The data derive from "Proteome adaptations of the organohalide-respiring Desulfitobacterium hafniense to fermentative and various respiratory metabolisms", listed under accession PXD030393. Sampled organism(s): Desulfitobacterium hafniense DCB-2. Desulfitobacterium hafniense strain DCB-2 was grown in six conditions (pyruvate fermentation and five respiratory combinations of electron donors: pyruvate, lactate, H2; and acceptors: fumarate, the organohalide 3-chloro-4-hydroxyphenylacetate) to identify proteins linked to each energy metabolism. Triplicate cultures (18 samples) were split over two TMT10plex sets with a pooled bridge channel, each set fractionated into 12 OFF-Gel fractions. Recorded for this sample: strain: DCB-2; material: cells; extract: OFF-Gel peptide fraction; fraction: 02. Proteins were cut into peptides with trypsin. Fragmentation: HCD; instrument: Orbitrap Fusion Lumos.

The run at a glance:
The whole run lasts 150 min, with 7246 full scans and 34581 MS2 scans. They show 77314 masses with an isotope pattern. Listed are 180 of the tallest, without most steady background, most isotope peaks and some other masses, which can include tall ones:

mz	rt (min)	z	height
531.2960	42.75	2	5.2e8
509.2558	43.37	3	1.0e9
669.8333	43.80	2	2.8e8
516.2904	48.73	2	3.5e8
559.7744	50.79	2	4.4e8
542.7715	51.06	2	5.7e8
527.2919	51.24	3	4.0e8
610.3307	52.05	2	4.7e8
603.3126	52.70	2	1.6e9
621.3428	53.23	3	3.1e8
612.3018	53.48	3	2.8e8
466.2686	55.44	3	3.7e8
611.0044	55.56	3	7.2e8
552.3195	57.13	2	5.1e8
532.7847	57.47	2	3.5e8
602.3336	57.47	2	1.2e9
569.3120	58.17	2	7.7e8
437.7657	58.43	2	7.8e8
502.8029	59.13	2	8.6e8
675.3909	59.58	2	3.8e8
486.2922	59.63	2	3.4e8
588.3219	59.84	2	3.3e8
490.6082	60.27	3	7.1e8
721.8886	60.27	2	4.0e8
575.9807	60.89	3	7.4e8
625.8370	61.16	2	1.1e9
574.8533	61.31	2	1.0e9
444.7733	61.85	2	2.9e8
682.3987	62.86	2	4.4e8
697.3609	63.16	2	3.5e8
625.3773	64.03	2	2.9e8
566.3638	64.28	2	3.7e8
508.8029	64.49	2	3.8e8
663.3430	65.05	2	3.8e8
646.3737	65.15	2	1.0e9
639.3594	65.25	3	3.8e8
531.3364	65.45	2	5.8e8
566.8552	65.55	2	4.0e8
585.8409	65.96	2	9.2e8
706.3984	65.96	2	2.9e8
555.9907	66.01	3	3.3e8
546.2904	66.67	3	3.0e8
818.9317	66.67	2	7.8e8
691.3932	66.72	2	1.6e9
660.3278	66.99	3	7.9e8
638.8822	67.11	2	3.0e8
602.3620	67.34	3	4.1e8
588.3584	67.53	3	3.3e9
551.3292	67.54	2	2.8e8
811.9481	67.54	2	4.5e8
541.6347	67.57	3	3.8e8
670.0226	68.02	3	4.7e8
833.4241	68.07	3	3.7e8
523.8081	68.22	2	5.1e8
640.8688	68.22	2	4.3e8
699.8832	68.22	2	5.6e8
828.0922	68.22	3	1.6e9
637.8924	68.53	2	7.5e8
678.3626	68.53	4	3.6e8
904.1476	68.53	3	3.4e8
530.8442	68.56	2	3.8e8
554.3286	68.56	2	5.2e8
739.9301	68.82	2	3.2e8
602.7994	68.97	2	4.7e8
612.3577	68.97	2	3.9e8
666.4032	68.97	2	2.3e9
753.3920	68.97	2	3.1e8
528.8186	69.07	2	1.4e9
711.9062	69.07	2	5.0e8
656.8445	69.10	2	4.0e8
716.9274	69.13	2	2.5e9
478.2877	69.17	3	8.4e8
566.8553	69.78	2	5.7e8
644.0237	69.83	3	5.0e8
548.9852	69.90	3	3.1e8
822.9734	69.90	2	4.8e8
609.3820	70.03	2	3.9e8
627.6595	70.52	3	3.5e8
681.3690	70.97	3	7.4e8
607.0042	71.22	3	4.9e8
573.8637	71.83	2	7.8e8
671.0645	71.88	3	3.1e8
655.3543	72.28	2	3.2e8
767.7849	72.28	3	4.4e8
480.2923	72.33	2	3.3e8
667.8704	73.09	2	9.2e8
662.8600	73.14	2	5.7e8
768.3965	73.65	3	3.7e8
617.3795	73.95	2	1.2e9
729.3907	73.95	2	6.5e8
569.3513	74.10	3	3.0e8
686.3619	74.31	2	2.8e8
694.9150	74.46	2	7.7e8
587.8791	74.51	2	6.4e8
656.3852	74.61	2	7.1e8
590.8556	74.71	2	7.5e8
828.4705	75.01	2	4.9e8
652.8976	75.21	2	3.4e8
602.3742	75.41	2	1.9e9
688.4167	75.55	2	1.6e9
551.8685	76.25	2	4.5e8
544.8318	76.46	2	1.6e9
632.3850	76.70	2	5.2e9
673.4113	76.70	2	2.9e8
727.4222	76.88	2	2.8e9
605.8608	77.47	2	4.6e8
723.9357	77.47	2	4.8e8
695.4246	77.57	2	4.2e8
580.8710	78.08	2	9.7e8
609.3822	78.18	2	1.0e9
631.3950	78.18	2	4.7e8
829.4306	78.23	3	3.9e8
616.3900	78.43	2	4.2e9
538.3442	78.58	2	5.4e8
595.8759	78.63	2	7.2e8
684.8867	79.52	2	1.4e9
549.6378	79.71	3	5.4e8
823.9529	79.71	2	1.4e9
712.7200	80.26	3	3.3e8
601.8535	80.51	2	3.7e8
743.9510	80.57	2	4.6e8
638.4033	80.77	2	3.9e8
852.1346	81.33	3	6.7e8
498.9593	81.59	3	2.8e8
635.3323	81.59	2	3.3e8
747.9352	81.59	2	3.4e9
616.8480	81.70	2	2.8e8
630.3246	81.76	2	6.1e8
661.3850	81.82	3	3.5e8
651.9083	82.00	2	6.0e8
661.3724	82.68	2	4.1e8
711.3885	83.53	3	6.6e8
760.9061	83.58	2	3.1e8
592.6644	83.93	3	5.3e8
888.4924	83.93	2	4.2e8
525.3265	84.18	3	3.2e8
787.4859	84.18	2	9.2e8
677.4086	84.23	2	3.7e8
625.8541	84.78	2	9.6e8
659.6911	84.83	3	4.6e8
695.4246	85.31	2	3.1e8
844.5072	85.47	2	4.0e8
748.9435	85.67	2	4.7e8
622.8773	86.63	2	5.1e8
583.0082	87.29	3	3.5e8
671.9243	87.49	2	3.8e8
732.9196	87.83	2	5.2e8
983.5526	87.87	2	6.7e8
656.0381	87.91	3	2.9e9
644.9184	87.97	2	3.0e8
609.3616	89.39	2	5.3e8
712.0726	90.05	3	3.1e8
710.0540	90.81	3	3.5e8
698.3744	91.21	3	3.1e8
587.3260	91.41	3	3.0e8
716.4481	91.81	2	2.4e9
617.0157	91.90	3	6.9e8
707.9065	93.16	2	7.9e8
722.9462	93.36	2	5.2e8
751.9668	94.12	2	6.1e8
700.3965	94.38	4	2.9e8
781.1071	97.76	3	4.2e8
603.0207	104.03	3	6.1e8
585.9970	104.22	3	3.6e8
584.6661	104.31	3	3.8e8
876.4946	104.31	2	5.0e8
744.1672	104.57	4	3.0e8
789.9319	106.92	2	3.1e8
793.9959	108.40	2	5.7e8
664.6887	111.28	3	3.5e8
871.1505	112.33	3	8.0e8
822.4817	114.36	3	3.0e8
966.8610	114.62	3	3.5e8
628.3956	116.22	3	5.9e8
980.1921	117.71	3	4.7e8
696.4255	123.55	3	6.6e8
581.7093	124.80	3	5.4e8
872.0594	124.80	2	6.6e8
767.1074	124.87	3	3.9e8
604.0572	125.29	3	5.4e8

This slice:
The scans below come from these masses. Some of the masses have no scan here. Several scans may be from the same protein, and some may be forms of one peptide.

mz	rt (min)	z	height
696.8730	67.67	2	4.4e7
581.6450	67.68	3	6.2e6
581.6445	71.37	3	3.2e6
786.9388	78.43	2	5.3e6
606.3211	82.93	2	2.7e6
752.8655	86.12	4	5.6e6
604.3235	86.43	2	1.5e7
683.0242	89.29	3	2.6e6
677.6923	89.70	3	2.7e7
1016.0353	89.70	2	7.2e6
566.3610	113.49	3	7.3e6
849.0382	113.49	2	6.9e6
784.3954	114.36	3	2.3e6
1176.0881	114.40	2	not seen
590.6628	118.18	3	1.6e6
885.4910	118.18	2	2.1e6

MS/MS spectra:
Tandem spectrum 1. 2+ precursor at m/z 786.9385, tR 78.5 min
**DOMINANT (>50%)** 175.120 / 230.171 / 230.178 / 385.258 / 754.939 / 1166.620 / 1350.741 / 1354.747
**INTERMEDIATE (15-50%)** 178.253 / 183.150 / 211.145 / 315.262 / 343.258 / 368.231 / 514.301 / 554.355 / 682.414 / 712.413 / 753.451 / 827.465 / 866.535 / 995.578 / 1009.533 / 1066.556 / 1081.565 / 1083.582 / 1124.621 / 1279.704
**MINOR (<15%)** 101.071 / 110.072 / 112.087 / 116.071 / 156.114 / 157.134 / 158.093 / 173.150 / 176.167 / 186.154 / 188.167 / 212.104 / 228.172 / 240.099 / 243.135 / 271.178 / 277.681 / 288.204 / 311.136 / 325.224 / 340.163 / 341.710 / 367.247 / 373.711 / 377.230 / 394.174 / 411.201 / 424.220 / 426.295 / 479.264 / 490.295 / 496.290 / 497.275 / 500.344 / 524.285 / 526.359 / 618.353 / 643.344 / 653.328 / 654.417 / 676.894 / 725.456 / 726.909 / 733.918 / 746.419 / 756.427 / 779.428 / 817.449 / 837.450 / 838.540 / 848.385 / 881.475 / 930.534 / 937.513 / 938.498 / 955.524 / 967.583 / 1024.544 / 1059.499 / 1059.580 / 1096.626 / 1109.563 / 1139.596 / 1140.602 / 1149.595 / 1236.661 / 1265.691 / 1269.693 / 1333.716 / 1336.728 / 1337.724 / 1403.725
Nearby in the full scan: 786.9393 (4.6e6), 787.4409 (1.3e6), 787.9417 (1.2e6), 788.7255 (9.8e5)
Matched peaks: 175.120 y1 +R, 288.204 y2 +L, 385.258 y3 +P, 514.301 y4 +E, 643.344 y5 +E, 756.427 y6 +L, 827.465 y7 +A, 955.524 y8 +Q, 1083.582 y9 +Q, 343.258 b1 +(+229.16)-I, 490.295 b2 +M(+15.99), 618.353 b3 +Q, 817.449 b5 +QA, 930.534 b6 +L, 1059.580 b7 +E, 158.093 y1-NH3, 271.178 y2-NH3, 367.247 y3-H2O, 368.231 y3-NH3, 496.290 y4-H2O, 497.275 y4-NH3, 937.513 y8-H2O, 938.498 y8-NH3, 1066.556 y9-NH3, 1166.620 y10-CH4SO, 426.295 b2-CH4SO, 554.355 b3-CH4SO, 682.414 b4-CH4SO, 753.451 b5-CH4SO, 866.535 b6-CH4SO, 995.578 b7-CH4SO, 1124.621 b8-CH4SO, 315.262 a1, 754.939 precursor-CH4SO²⁺, 101.071 imm. Q, 112.087 imm. R-NH3, 230.171 tag ion
Candidate sequences: {"(+229.16)-IM(+15.99)QQALEEPLR": 0.99}

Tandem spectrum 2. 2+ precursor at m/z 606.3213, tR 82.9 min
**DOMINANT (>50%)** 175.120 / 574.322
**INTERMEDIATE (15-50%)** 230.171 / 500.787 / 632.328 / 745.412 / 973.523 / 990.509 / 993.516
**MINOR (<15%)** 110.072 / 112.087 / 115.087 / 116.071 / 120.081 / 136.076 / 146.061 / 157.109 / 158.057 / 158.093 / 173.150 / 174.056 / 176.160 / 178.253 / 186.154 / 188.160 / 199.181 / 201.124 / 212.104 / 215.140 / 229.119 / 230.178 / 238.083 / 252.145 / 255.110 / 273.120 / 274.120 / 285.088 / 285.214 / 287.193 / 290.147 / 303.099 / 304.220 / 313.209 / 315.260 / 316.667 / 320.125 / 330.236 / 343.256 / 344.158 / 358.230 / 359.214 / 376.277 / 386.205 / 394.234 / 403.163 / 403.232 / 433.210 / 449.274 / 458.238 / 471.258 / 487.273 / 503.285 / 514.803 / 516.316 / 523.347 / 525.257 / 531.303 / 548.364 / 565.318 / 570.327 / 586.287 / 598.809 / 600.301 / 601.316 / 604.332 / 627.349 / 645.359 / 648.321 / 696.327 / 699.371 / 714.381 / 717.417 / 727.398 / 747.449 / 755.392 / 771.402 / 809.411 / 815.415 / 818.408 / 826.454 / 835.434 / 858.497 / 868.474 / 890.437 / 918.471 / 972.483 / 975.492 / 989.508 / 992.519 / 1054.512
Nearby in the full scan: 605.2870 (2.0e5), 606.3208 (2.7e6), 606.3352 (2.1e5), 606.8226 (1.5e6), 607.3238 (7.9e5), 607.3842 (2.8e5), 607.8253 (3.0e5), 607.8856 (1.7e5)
Matched peaks: 175.120 y1 +R, 290.147 y2 +D, 403.232 y3 +L, 516.316 y4 +I, 645.359 y5 +E, 835.434 y6 +W(+3.99), 696.327 b3 +(+229.16)-M(+15.99)W(+3.99)E, 809.411 b4 +I, 157.109 y1-H2O, 158.093 y1-NH3, 273.120 y2-NH3, 386.205 y3-NH3, 627.349 y5-H2O, 818.408 y6-NH3, 503.285 b2-CH4SO, 632.328 b3-CH4SO, 745.412 b4-CH4SO, 858.497 b5-CH4SO, 973.523 b6-CH4SO, 574.322 precursor-CH4SO²⁺, 112.087 imm. R-NH3, 230.171 tag ion
Candidate sequences: {"(+229.16)-M(+15.99)W(+3.99)EILDR": 0.90}

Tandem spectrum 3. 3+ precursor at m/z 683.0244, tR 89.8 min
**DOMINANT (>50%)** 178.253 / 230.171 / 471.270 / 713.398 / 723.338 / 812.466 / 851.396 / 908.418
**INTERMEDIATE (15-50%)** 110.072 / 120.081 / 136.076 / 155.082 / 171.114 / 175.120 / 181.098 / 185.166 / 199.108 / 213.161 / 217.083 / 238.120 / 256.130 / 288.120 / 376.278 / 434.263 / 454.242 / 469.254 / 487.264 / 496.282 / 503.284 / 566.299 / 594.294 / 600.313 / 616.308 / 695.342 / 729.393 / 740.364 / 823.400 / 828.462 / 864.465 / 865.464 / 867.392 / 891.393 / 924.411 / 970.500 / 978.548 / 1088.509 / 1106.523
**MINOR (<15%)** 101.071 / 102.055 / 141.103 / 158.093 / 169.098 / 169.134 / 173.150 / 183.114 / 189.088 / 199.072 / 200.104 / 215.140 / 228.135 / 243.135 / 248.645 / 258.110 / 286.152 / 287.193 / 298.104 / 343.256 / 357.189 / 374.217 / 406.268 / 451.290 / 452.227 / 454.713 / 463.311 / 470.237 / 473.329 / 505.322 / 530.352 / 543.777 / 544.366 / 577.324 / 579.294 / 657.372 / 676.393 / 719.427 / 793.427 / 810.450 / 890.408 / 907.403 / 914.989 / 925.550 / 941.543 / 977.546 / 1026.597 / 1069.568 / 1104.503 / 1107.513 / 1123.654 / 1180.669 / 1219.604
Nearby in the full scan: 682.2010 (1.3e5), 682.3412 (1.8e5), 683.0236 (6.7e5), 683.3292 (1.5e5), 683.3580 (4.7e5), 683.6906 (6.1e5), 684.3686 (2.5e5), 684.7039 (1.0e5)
Matched peaks: 175.120 y1 +R, 374.217 y3 +AQ, 487.264 y4 +P(+15.99), 616.308 y5 +E, 729.393 y6 +I, 828.462 y7 +V, 941.543 y8 +L, 287.193 b1 +(+229.16)-G, 434.263 b2 +F, 594.294 b3 +C(+57.02), 723.338 b4 +E, 851.396 b5 +Q, 908.418 b6 +G, 1106.523 b8 +PT, 1219.604 b9 +L, 158.093 y1-NH3, 286.152 y2-NH3, 357.189 y3-NH3, 469.254 y4-H2O, 470.237 y4-NH3, 810.450 y7-H2O, 890.408 b6-H2O, 891.393 b6-NH3, 1088.509 b8-H2O, 406.268 a2, 566.299 a3, 695.342 a4, 823.400 a5, 238.120 internal GPT-H2O, 256.130 internal GPT, 101.071 imm. Q, 102.055 imm. E, 120.081 imm. F, 230.171 tag ion
Candidate sequences: {"(+229.16)-GFC(+57.02)EQGPTLVIEP(+15.99)AQR": 0.65, "(+229.16)-GFC(+57.02)EQGP(+15.99)TLVIEPAQR": 0.05, "something else": 0.30}

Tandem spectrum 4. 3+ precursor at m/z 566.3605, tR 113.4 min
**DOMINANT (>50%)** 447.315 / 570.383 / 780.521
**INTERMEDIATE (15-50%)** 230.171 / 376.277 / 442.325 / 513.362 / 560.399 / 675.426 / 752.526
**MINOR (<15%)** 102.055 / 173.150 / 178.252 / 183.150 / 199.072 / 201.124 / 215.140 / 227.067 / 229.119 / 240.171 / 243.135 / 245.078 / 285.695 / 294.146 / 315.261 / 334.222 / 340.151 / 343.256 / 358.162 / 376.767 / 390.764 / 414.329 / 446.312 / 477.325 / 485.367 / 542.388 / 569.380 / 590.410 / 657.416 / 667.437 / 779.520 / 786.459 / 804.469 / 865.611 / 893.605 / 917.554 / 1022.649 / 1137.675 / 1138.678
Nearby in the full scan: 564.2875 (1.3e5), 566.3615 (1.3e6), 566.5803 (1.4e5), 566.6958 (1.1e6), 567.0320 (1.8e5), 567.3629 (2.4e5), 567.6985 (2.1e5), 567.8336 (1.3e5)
Matched peaks: 376.277 y1 +K(+229.16), 447.315 y2 +A, 560.399 y3 +L, 675.426 y4 +D, 804.469 y5 +E, 917.554 y6 +L, 343.256 b1 +(+229.16)-I, 442.325 b2 +V, 513.362 b3 +A, 570.383 b4 +G, 667.437 b5 +P, 780.521 b6 +I, 893.605 b7 +L, 1022.649 b8 +E, 1137.675 b9 +D, 542.388 y3-H2O, 657.416 y4-H2O, 786.459 y5-H2O, 315.261 a1, 414.329 a2, 485.367 a3, 752.526 a6, 865.611 a7, 201.124 internal DL-CO, 215.140 internal LE-CO, 227.067 internal ED-H2O, 229.119 internal DL, 243.135 internal LE, 245.078 internal ED, 340.151 internal LED-H2O, 358.162 internal LED, 102.055 imm. E, 230.171 tag ion, 1138.678 b9 13C
Candidate sequences: {"(+229.16)-IVAGPILEDLAK(+229.16)": 0.99}

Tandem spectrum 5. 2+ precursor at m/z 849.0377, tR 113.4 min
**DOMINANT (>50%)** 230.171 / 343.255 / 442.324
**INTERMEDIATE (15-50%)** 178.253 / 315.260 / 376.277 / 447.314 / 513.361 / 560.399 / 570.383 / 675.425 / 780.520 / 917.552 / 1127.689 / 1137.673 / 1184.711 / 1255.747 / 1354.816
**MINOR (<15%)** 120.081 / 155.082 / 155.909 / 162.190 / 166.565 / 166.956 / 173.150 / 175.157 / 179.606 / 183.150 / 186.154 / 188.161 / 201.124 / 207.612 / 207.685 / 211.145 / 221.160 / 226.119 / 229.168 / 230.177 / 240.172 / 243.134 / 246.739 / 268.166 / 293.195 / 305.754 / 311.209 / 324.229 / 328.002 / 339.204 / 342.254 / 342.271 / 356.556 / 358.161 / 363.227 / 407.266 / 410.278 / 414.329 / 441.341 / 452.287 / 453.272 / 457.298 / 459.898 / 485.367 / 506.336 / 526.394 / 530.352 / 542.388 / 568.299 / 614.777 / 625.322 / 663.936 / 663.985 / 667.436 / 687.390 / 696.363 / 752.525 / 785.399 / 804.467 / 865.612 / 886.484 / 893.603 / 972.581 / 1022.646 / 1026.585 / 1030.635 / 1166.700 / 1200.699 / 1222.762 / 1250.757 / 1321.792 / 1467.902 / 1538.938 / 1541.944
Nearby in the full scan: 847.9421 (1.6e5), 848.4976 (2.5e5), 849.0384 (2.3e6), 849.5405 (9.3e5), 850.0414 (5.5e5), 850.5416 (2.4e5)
Same neutral mass as scan 4, in a different charge state and at about the same time. Shared peaks include scan 4's b8, b9, y1, y2, y3, y4, y5 and y6.
Matched peaks: 376.277 y1 +K(+229.16), 447.314 y2 +A, 560.399 y3 +L, 675.425 y4 +D, 804.467 y5 +E, 917.552 y6 +L, 1030.635 y7 +I, 1127.689 y8 +P, 1184.711 y9 +G, 1255.747 y10 +A, 1354.816 y11 +V, 343.255 b1 +(+229.16)-I, 442.324 b2 +V, 513.361 b3 +A, 570.383 b4 +G, 667.436 b5 +P, 780.520 b6 +I, 893.603 b7 +L, 1022.646 b8 +E, 1137.673 b9 +D, 1250.757 b10 +L, 1321.792 b11 +A, 542.388 y3-H2O, 1166.700 y9-H2O, 315.260 a1, 414.329 a2, 485.367 a3, 752.525 a6, 865.612 a7, 1222.762 a10, 155.082 internal GP, 183.150 internal PI-CO, 211.145 internal PI, 226.119 internal AGP, 243.134 internal LE, 268.166 internal GPI, 324.229 internal PIL, 339.204 internal AGPI, 358.161 internal LED, 453.272 internal PILE, 568.299 internal PILED, 230.171 tag ion
Candidate sequences: {"(+229.16)-IVAGPILEDLAK(+229.16)": 0.99}

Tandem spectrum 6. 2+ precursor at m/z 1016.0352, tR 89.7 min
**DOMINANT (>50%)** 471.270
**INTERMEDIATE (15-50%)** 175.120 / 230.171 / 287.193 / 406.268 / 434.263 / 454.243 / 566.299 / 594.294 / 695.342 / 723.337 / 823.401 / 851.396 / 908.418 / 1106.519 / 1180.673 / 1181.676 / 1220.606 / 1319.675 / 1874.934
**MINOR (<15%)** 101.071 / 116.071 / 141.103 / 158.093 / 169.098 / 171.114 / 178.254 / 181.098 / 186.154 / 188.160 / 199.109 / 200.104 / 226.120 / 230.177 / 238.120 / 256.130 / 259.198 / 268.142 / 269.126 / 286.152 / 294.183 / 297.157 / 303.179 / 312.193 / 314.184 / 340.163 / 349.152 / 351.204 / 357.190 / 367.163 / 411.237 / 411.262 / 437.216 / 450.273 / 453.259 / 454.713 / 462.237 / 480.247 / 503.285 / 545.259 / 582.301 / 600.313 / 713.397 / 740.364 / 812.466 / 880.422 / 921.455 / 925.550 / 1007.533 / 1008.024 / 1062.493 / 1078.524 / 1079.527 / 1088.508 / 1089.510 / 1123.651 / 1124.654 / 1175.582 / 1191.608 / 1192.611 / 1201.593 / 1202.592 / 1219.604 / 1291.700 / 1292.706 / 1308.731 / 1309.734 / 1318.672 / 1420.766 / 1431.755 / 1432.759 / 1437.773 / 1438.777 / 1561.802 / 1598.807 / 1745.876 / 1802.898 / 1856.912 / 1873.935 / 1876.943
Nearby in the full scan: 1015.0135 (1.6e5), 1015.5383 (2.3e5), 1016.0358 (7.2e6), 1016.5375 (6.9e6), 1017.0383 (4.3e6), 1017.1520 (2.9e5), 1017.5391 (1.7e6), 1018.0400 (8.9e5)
Matched peaks: 175.120 y1 +R, 303.179 y2 +Q, 471.270 y4 +PA, 600.313 y5 +E, 713.397 y6 +I, 812.466 y7 +V, 925.550 y8 +L, 1123.651 y10 +PT, 1180.673 y11 +G, 1308.731 y12 +Q, 1437.773 y13 +E, 287.193 b1 +(+229.16)-G, 434.263 b2 +F, 594.294 b3 +C(+57.02), 723.337 b4 +E, 851.396 b5 +Q, 908.418 b6 +G, 1106.519 b8 +PT, 1219.604 b9 +L, 1318.672 b10 +V, 1431.755 b11 +I, 158.093 y1-NH3, 286.152 y2-NH3, 357.190 y3-NH3, 453.259 y4-H2O, 454.243 y4-NH3, 582.301 y5-H2O, 1291.700 y12-NH3, 1088.508 b8-H2O, 1201.593 b9-H2O, 259.198 a1, 406.268 a2, 566.299 a3, 695.342 a4, 823.401 a5, 880.422 a6, 1078.524 a8, 1191.608 a9, 141.103 internal PA-CO, 169.098 internal PA, 171.114 internal PT-CO, 181.098 internal PT-H2O, 199.109 internal PT, 200.104 internal AQ, 238.120 internal GPT-H2O, 256.130 internal GPT, 294.183 internal PTL-H2O, 297.157 internal PAQ, 312.193 internal PTL, 411.262 internal PTLV, 101.071 imm. Q, 230.171 tag ion, 1079.527 a8 13C, 1124.654 y10 13C, 1181.676 y11 13C, 1192.611 a9 13C, 1202.592 b9-H2O 13C, 1292.706 y12-NH3 13C, 1319.675 b10 13C, 1432.759 b11 13C
Candidate sequences: {"(+229.16)-GFC(+57.02)EQGPTLVIEPAQR": 0.99}

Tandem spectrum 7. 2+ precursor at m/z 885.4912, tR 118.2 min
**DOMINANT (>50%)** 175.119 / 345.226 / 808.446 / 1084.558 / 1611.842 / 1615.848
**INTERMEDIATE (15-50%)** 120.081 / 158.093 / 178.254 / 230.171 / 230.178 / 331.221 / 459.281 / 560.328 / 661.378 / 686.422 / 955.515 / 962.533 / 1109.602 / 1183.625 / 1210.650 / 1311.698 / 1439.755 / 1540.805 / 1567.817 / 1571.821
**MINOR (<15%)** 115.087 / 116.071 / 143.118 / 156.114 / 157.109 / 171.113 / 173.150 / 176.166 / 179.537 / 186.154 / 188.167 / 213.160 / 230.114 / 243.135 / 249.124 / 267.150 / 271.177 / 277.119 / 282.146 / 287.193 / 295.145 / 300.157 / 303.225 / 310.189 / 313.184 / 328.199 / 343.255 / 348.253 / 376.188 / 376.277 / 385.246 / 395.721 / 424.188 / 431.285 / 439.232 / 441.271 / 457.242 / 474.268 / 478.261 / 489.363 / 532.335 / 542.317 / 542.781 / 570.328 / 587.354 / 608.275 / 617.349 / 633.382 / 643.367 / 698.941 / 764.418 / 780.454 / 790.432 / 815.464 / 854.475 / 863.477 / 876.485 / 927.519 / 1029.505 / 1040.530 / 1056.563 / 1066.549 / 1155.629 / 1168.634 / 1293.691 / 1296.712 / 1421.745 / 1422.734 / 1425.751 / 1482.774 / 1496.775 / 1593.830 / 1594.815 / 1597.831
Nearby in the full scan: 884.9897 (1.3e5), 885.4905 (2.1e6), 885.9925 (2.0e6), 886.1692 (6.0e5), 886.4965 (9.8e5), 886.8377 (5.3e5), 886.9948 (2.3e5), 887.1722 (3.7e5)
Matched peaks: 175.119 y1 +R, 345.226 y3 +GI, 474.268 y4 +E, 587.354 y5 +L, 686.422 y6 +V, 815.464 y7 +E, 962.533 y8 +F, 1109.602 y9 +F, 1210.650 y10 +T, 1311.698 y11 +T, 1439.755 y12 +Q, 331.221 b1 +(+229.16)-T, 459.281 b2 +Q, 560.328 b3 +T, 661.378 b4 +T, 808.446 b5 +F, 955.515 b6 +F, 1084.558 b7 +E, 1183.625 b8 +V, 1296.712 b9 +L, 1425.751 b10 +E, 1482.774 b11 +G, 157.109 y1-H2O, 158.093 y1-NH3, 271.177 y2-NH3, 328.199 y3-NH3, 457.242 y4-NH3, 570.328 y5-NH3, 1293.691 y11-H2O, 1421.745 y12-H2O, 1422.734 y12-NH3, 441.271 b2-H2O, 542.317 b3-H2O, 643.367 b4-H2O, 790.432 b5-H2O, 1066.549 b7-H2O, 303.225 a1, 431.285 a2, 532.335 a3, 633.382 a4, 780.454 a5, 927.519 a6, 1056.563 a7, 1155.629 a8, 876.485 precursor-H2O²⁺, 143.118 internal GI-CO, 171.113 internal GI, 213.160 internal VL, 230.114 internal QT, 243.135 internal LE, 249.124 internal TF, 267.150 internal FF-CO, 277.119 internal FE, 282.146 internal LEG-H2O, 295.145 internal FF, 300.157 internal LEG, 376.188 internal FEV, 424.188 internal FFE, 120.081 imm. F, 230.171 tag ion
Candidate sequences: {"(+229.16)-TQTTFFEVLEGIR": 0.99}

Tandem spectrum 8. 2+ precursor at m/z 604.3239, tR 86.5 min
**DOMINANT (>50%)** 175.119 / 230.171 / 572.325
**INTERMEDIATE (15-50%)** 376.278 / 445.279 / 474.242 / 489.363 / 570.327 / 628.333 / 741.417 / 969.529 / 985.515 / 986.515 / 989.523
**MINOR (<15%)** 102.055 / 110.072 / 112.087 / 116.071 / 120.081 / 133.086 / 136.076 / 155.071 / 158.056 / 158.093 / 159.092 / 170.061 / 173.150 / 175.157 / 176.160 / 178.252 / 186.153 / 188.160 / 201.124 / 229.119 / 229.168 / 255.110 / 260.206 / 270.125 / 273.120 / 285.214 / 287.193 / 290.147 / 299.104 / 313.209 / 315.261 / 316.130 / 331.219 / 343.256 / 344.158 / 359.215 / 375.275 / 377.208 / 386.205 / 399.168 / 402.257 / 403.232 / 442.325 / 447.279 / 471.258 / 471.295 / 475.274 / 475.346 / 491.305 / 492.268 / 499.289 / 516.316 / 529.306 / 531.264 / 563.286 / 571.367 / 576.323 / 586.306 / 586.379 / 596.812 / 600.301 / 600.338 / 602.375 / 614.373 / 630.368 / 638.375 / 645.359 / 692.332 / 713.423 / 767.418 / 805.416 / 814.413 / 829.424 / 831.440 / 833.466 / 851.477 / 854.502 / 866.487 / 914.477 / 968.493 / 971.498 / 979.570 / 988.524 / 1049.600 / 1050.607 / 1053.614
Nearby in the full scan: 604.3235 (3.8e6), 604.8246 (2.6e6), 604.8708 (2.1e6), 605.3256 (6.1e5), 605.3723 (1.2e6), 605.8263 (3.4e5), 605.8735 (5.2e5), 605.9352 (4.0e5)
Against scan 2, the neutral mass is about 3.99 Da lighter. Shared peaks include scan 2's y1, y2, y3, y4 and y5. Moved by the same mass: scan 2's b3 to 692.332, b4 to 805.416, y6 to 831.440.
Matched peaks: 175.119 y1 +R, 290.147 y2 +D, 403.232 y3 +L, 516.316 y4 +I, 645.359 y5 +E, 831.440 y6 +W, 377.208 b1 +(+229.16)-M(+15.99), 563.286 b2 +W, 692.332 b3 +E, 805.416 b4 +I, 158.093 y1-NH3, 273.120 y2-NH3, 386.205 y3-NH3, 499.289 y4-NH3, 628.333 y5-NH3, 814.413 y6-NH3, 741.417 b4-CH4SO, 854.502 b5-CH4SO, 969.529 b6-CH4SO, 572.325 precursor-CH4SO²⁺, 102.055 imm. E, 112.087 imm. R-NH3, 159.092 imm. W, 230.171 tag ion
Candidate sequences: {"(+229.16)-M(+15.99)WEILDR": 0.99}

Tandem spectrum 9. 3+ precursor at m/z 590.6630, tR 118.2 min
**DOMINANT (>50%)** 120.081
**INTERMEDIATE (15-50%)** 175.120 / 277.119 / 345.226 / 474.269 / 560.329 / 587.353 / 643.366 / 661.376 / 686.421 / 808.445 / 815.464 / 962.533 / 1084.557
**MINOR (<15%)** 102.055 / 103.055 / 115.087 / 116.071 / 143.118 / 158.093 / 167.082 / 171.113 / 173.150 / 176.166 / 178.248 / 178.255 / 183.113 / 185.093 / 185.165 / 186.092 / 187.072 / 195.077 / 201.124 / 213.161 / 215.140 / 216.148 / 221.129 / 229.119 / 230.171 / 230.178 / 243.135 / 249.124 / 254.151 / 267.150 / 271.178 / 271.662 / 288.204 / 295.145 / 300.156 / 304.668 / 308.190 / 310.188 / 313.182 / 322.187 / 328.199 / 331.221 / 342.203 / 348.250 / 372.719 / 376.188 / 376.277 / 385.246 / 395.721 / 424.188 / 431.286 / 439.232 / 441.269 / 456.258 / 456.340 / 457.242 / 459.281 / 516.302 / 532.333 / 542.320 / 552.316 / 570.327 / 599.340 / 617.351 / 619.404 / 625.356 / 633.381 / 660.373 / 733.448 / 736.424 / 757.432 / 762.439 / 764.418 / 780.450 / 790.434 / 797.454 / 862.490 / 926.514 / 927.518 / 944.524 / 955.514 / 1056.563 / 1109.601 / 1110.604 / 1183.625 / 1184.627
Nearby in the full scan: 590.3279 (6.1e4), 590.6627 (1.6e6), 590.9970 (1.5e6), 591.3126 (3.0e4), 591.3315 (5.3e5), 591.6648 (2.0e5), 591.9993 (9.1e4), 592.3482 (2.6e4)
The same neutral mass as scan 7, at another charge and at about the same time. The peaks in common include that scan's y1, y3, y4, y5, y6, y7, y8 and y9.
Matched peaks: 175.120 y1 +R, 288.204 y2 +I, 345.226 y3 +G, 474.269 y4 +E, 587.353 y5 +L, 686.421 y6 +V, 815.464 y7 +E, 962.533 y8 +F, 1109.601 y9 +F, 331.221 b1 +(+229.16)-T, 459.281 b2 +Q, 560.329 b3 +T, 661.376 b4 +T, 808.445 b5 +F, 955.514 b6 +F, 1084.557 b7 +E, 1183.625 b8 +V, 158.093 y1-NH3, 271.178 y2-NH3, 328.199 y3-NH3, 456.258 y4-H2O, 457.242 y4-NH3, 570.327 y5-NH3, 797.454 y7-H2O, 944.524 y8-H2O, 441.269 b2-H2O, 542.320 b3-H2O, 643.366 b4-H2O, 790.434 b5-H2O, 431.286 a2, 532.333 a3, 633.381 a4, 780.450 a5, 927.518 a6, 1056.563 a7, 143.118 internal GI-CO, 171.113 internal GI, 185.165 internal VL-CO, 187.072 internal EG, 201.124 internal EV-CO, 213.161 internal VL, 215.140 internal LE-CO, 221.129 internal TF-CO, 229.119 internal EV, 243.135 internal LE, 249.124 internal TF, 267.150 internal FF-CO, 277.119 internal FE, 295.145 internal FF, 300.156 internal LEG, 342.203 internal EVL, 376.188 internal FEV, 424.188 internal FFE, 102.055 imm. E, 120.081 imm. F, 230.171 tag ion, 1110.604 y9 13C
Candidate sequences: {"(+229.16)-TQTTFFEVLEGIR": 0.99}

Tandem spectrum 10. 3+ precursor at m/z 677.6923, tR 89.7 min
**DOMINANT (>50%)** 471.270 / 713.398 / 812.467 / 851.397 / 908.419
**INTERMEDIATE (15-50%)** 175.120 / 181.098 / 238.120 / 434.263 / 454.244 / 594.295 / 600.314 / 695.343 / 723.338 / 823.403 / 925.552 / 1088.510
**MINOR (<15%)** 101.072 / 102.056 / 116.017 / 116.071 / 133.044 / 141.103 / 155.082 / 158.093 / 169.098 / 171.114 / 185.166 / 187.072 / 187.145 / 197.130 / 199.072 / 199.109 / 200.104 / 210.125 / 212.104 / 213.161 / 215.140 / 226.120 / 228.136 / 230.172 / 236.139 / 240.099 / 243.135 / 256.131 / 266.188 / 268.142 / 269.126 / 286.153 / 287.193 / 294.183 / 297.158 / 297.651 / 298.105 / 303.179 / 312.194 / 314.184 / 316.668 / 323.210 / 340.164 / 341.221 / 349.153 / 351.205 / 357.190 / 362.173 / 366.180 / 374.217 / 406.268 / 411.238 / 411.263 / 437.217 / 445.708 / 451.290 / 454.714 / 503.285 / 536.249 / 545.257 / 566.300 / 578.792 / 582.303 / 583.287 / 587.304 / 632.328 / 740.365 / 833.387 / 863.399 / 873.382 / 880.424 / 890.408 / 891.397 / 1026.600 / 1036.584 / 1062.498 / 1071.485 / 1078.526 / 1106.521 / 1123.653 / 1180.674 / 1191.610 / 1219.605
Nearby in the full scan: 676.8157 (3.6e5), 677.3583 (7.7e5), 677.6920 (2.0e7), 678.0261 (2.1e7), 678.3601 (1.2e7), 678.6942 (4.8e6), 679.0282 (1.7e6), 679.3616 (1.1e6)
The same neutral mass as scan 6, in a different charge state and at about the same time. The peaks in common include that scan's y2, y4, y5, y6, y7, y8, y10 and y11.
Matched peaks: 175.120 y1 +R, 303.179 y2 +Q, 374.217 y3 +A, 471.270 y4 +P, 236.139 y4²⁺, 600.314 y5 +E, 713.398 y6 +I, 812.467 y7 +V, 925.552 y8 +L, 1026.600 y9 +T, 1123.653 y10 +P, 1180.674 y11 +G, 287.193 b1 +(+229.16)-G, 434.263 b2 +F, 594.295 b3 +C(+57.02), 723.338 b4 +E, 851.397 b5 +Q, 908.419 b6 +G, 1106.521 b8 +PT, 1219.605 b9 +L, 158.093 y1-NH3, 286.153 y2-NH3, 357.190 y3-NH3, 454.244 y4-NH3, 582.303 y5-H2O, 583.287 y5-NH3, 833.387 b5-H2O, 890.408 b6-H2O, 891.397 b6-NH3, 1088.510 b8-H2O, 406.268 a2, 566.300 a3, 695.343 a4, 823.403 a5, 880.424 a6, 1078.526 a8, 1191.610 a9, 141.103 internal PA-CO, 155.082 internal GP, 169.098 internal PA, 171.114 internal PT-CO, 181.098 internal PT-H2O, 185.166 internal LV-CO, 187.145 internal TL-CO, 197.130 internal TL-H2O, 199.109 internal PT, 200.104 internal AQ, 213.161 internal LV, 215.140 internal TL, 238.120 internal GPT-H2O, 243.135 internal IE, 256.131 internal GPT, 294.183 internal PTL-H2O, 297.158 internal PAQ, 312.194 internal PTL, 411.263 internal PTLV, 101.072 imm. Q, 102.056 imm. E, 133.044 imm. C(cam), 230.172 tag ion
Candidate sequences: {"(+229.16)-GFC(+57.02)EQGPTLVIEPAQR": 0.99}

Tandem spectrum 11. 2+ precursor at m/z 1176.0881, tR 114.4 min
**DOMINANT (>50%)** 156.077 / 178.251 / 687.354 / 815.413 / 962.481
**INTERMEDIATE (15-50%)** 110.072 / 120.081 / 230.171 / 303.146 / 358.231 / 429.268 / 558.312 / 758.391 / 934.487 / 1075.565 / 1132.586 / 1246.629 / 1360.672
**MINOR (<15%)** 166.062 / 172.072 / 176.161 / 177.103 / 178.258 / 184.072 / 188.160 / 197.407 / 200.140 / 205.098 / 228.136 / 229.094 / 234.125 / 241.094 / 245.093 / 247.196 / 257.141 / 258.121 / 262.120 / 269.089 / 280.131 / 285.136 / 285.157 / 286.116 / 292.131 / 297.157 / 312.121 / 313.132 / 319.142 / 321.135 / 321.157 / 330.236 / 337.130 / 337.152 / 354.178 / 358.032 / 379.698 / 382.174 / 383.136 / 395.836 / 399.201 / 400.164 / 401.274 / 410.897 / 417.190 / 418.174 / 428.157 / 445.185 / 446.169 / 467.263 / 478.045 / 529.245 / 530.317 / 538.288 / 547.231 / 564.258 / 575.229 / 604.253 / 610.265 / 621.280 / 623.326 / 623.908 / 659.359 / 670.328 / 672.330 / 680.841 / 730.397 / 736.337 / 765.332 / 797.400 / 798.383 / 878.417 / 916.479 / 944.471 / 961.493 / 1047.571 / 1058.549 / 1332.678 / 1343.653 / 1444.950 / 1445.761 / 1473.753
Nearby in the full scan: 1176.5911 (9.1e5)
Matched peaks: 156.077 y1 +H, 303.146 y2 +F, 417.190 y3 +N, 564.258 y4 +F, 621.280 y5 +G, 765.332 y7 +GS, 878.417 y8 +L, 797.400 y15²⁺, 358.231 b1 +(+229.16)-Q, 429.268 b2 +A, 558.312 b3 +E, 687.354 b4 +E, 758.391 b5 +A, 815.413 b6 +G, 962.481 b7 +F, 1075.565 b8 +L, 1132.586 b9 +G, 1246.629 b10 +N, 1360.672 b11 +N, 1473.753 b12 +I, 285.136 y2-H2O, 400.164 y3-NH3, 547.231 y4-NH3, 604.253 y5-NH3, 670.328 b4-NH3, 798.383 b6-NH3, 944.471 b7-H2O, 1058.549 b8-NH3, 1343.653 b11-NH3, 330.236 a1, 401.274 a2, 530.317 a3, 659.359 a4, 730.397 a5, 934.487 a7, 1047.571 a8, 1332.678 a11, 1445.761 a12, 172.072 internal GN, 177.103 internal GF-CO, 200.140 internal NI-CO, 205.098 internal GF, 228.136 internal NI, 229.094 internal NN, 234.125 internal FN-CO, 262.120 internal FN, 285.157 internal LGN, 286.116 internal GNN, 292.131 internal SGF, 319.142 internal GFN, 399.201 internal LGNN, 110.072 imm. H, 120.081 imm. F, 230.171 tag ion
Candidate sequences: {"(+229.16)-QAEEAGFLGNNILGSGFNFH": 0.99}

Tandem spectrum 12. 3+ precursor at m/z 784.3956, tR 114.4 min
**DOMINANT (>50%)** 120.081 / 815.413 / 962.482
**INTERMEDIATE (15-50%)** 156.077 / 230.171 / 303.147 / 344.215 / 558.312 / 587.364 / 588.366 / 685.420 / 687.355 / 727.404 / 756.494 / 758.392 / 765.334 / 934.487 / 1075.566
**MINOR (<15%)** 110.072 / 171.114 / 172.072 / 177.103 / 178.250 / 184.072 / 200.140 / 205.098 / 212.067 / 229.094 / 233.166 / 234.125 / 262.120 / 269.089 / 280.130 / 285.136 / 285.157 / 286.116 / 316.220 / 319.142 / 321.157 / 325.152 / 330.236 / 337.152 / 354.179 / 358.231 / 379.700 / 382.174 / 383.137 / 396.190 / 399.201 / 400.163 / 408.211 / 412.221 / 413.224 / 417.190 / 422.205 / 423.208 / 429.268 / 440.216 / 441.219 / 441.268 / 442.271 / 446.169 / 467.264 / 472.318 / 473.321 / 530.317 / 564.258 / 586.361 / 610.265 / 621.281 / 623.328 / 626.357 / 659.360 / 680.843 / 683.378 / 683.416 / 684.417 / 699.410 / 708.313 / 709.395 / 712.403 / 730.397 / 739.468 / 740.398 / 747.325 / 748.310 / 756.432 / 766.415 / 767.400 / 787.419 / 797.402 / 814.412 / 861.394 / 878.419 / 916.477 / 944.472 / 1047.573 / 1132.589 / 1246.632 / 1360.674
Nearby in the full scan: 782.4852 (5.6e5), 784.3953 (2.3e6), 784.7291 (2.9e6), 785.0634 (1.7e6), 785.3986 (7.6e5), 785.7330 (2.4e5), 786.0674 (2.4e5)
Same neutral mass as scan 11, in a different charge state and at about the same time. Shared peaks include that scan's y1, y2, y3, y4, y5, y7, y8 and y15²⁺.
Matched peaks: 156.077 y1 +H, 303.147 y2 +F, 417.190 y3 +N, 564.258 y4 +F, 621.281 y5 +G, 708.313 y6 +S, 765.334 y7 +G, 878.419 y8 +L, 797.402 y15²⁺, 358.231 b1 +(+229.16)-Q, 429.268 b2 +A, 558.312 b3 +E, 687.355 b4 +E, 758.392 b5 +A, 815.413 b6 +G, 962.482 b7 +F, 1075.566 b8 +L, 1132.589 b9 +G, 1246.632 b10 +N, 1360.674 b11 +N, 285.136 y2-H2O, 400.163 y3-NH3, 747.325 y7-H2O, 748.310 y7-NH3, 861.394 y8-NH3, 944.472 b7-H2O, 330.236 a1, 530.317 a3, 659.360 a4, 730.397 a5, 787.419 a6, 934.487 a7, 1047.573 a8, 171.114 internal LG, 172.072 internal GN, 177.103 internal GF-CO, 205.098 internal GF, 229.094 internal NN, 234.125 internal FN-CO, 262.120 internal FN, 285.157 internal LGN, 286.116 internal GNN, 319.142 internal GFN, 399.201 internal LGNN, 110.072 imm. H, 120.081 imm. F, 230.171 tag ion
Candidate sequences: {"(+229.16)-QAEEAGFLGNNILGSGFNFH": 0.99}

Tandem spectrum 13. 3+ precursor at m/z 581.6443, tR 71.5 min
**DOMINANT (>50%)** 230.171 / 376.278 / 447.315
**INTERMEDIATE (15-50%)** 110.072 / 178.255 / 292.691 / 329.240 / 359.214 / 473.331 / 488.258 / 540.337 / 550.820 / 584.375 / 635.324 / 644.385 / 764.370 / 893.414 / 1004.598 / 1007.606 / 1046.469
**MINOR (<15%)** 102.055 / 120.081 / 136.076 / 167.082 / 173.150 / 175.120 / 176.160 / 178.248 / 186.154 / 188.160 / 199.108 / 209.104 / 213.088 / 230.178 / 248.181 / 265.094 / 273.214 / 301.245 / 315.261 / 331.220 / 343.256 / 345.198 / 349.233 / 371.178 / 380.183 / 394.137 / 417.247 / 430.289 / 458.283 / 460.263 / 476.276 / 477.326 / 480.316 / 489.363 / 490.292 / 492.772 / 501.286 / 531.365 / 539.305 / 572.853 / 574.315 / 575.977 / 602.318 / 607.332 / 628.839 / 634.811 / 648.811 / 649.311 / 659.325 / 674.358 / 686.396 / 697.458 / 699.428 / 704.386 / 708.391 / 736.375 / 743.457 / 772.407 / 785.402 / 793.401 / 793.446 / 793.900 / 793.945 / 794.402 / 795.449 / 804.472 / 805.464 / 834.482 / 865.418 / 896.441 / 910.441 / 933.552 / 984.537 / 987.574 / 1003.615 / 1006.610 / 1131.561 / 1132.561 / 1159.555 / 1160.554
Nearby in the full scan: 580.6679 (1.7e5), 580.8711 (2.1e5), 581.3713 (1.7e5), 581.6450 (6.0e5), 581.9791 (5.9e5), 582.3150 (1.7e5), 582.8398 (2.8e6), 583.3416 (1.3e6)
Matched peaks: 376.278 y1 +K(+229.16), 447.315 y2 +A, 584.375 y3 +H, 292.691 y3²⁺, 697.458 y4 +I, 349.233 y4²⁺, 359.214 b1 +(+229.16)-E, 488.258 b2 +E, 635.324 b3 +F, 764.370 b4 +E, 893.414 b5 +E, 1046.469 b6 +H(+15.99), 1159.555 b7 +I, 648.811 b8²⁺ +H, 430.289 y2-NH3, 417.247 y5-NH3²⁺, 331.220 a1, 460.263 a2, 607.332 a3, 736.375 a4, 865.418 a5, 1131.561 a7, 102.055 imm. E, 110.072 imm. H, 120.081 imm. F, 230.171 tag ion, 649.311 b8²⁺ 13C, 1132.561 a7 13C, 1160.554 b7 13C
Candidate sequences: {"(+229.16)-EEFEEH(+15.99)IHAK(+229.16)": 0.90}

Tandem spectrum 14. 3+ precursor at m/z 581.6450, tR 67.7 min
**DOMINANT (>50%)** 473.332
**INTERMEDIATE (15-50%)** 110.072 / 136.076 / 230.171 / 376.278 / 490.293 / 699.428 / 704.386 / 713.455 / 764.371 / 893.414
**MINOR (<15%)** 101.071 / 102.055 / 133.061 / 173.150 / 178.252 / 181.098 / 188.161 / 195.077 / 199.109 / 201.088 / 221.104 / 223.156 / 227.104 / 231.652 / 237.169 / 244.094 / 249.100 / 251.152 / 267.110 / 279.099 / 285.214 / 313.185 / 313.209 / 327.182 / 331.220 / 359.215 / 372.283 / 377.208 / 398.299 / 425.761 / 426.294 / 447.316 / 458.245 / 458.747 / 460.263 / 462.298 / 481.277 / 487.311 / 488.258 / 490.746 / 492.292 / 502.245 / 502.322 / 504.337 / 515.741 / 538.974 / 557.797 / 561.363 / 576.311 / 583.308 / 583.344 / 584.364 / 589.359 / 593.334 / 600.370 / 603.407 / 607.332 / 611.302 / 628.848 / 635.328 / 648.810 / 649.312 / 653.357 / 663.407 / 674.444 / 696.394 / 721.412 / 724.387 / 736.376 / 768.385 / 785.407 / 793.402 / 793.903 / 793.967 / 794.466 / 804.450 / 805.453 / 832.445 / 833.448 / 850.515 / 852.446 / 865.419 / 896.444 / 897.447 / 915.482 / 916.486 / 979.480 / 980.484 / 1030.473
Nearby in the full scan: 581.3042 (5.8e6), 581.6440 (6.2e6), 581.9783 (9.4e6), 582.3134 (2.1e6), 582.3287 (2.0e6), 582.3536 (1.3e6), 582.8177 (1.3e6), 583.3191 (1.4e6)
The same precursor as scan 13, but 4 min earlier. A modification may sit on another residue here, which would move the fragments between the two sites. Shared peaks include that scan's b1, b2, b3, b4, b5, b8²⁺, y1 and y2.
Matched peaks: 376.278 y1 +K(+229.16), 447.316 y2 +A, 600.370 y3 +H(+15.99), 713.455 y4 +I, 850.515 y5 +H, 425.761 y5²⁺, 359.215 b1 +(+229.16)-E, 488.258 b2 +E, 635.328 b3 +F, 764.371 b4 +E, 893.414 b5 +E, 1030.473 b6 +H, 515.741 b6²⁺, 648.810 b8²⁺ +IH(+15.99), 583.344 y3-NH3, 481.277 y6-H2O²⁺, 331.220 a1, 460.263 a2, 607.332 a3, 736.376 a4, 865.419 a5, 102.055 imm. E, 110.072 imm. H, 230.171 tag ion, 649.312 b8²⁺ 13C
Candidate sequences: {"(+229.16)-EEFEEHIH(+15.99)AK(+229.16)": 0.75, "something else": 0.25}

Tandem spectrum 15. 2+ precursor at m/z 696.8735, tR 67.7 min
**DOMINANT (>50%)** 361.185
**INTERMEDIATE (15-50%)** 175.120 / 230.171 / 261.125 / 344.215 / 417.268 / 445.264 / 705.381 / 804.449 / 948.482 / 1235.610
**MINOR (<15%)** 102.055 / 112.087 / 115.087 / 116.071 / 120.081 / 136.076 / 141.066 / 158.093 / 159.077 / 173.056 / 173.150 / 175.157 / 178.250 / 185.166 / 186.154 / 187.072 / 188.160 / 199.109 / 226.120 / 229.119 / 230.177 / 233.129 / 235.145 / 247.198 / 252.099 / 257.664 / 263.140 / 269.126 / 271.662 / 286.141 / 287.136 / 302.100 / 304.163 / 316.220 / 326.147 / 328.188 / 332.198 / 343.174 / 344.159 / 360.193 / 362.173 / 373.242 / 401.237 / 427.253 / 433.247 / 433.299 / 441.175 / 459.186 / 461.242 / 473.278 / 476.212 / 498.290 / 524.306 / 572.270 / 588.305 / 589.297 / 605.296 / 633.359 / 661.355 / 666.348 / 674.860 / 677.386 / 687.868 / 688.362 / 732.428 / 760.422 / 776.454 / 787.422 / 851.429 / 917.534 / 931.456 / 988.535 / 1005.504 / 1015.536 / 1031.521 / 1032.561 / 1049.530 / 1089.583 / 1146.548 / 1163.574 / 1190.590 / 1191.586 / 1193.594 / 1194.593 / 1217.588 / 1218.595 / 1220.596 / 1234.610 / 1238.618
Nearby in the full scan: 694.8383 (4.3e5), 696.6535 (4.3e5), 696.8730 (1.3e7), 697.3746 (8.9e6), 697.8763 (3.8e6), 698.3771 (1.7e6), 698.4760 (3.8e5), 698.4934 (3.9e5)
Matched peaks: 175.120 y1 +R, 304.163 y2 +E, 361.185 y3 +G, 476.212 y4 +D, 589.297 y5 +I, 688.362 y6 +V, 851.429 y7 +Y, 948.482 y8 +P, 1049.530 y9 +T, 344.215 b1 +(+229.16)-N, 445.264 b2 +T, 705.381 b4 +PY, 804.449 b5 +V, 917.534 b6 +I, 1032.561 b7 +D, 1089.583 b8 +G, 158.093 y1-NH3, 287.136 y2-NH3, 343.174 y3-H2O, 344.159 y3-NH3, 459.186 y4-NH3, 572.270 y5-NH3, 931.456 y8-NH3, 1031.521 y9-H2O, 427.253 b2-H2O, 524.306 b3-H2O, 787.422 b5-NH3, 1015.536 b7-NH3, 316.220 a1, 417.268 a2, 677.386 a4, 776.454 a5, 687.868 precursor-H2O²⁺, 159.077 internal GE-CO, 173.056 internal DG, 187.072 internal GE, 199.109 internal TP, 229.119 internal ID, 233.129 internal PY-CO, 235.145 internal YV-CO, 261.125 internal PY, 263.140 internal YV, 286.141 internal IDG, 302.100 internal DGE, 328.188 internal VID, 360.193 internal PYV, 362.173 internal TPY, 461.242 internal TPYV, 473.278 internal PYVI, 588.305 internal PYVID, 102.055 imm. E, 112.087 imm. R-NH3, 136.076 imm. Y, 230.171 tag ion
Candidate sequences: {"(+229.16)-NTPYVIDGER": 0.99}

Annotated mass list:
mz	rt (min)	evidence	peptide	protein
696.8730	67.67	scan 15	(+229.16)-NTPYVIDGER	NADH dehydrogenase (Quinone) (B8FNS8)
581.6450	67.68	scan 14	(+229.16)-EEFEEHIH(+15.99)AK(+229.16) (uncertain)	NADH dehydrogenase (Quinone) (B8FNS8), if the peptide is right
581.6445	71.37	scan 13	(+229.16)-EEFEEH(+15.99)IHAK(+229.16)	NADH dehydrogenase (Quinone) (B8FNS8)
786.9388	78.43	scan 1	(+229.16)-IM(+15.99)QQALEEPLR	60 kDa chaperonin (B8FW18)
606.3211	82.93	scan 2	(+229.16)-M(+15.99)W(+3.99)EILDR	NADH dehydrogenase (Quinone) (B8FNS8)
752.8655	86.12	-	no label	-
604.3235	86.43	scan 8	(+229.16)-M(+15.99)WEILDR	NADH dehydrogenase (Quinone) (B8FNS8)
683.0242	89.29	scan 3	(+229.16)-GFC(+57.02)EQGPTLVIEP(+15.99)AQR (uncertain)	NADH dehydrogenase (Quinone) (B8FNS8), if the peptide is right
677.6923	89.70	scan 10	(+229.16)-GFC(+57.02)EQGPTLVIEPAQR	NADH dehydrogenase (Quinone) (B8FNS8)
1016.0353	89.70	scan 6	(+229.16)-GFC(+57.02)EQGPTLVIEPAQR	NADH dehydrogenase (Quinone) (B8FNS8)
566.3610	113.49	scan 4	(+229.16)-IVAGPILEDLAK(+229.16)	Glycerol operon regulatory protein (B8FVI9)
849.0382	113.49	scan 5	(+229.16)-IVAGPILEDLAK(+229.16)	Glycerol operon regulatory protein (B8FVI9)
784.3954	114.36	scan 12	(+229.16)-QAEEAGFLGNNILGSGFNFH	NADH dehydrogenase (Quinone) (B8FNS8)
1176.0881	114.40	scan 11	(+229.16)-QAEEAGFLGNNILGSGFNFH	NADH dehydrogenase (Quinone) (B8FNS8)
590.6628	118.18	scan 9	(+229.16)-TQTTFFEVLEGIR	60 kDa chaperonin (B8FW18)
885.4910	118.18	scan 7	(+229.16)-TQTTFFEVLEGIR	60 kDa chaperonin (B8FW18)

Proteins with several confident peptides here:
- Scans 1, 7 and 9: 2 peptides of 60 kDa chaperonin (Dhaf_0740, B8FW18). These scans cover residues 180-192 and 440-450 of its 523 residues.
- Scans 2, 6, 8, 10, 11, 12, 13 and 15: 5 peptides of NADH dehydrogenase (Quinone) (Dhaf_1397, B8FNS8). These scans cover residues 51-66, 253-272, 468-474, 520-529 and 569-578 of its 597 residues. Scans 3 and 14 may belong here too.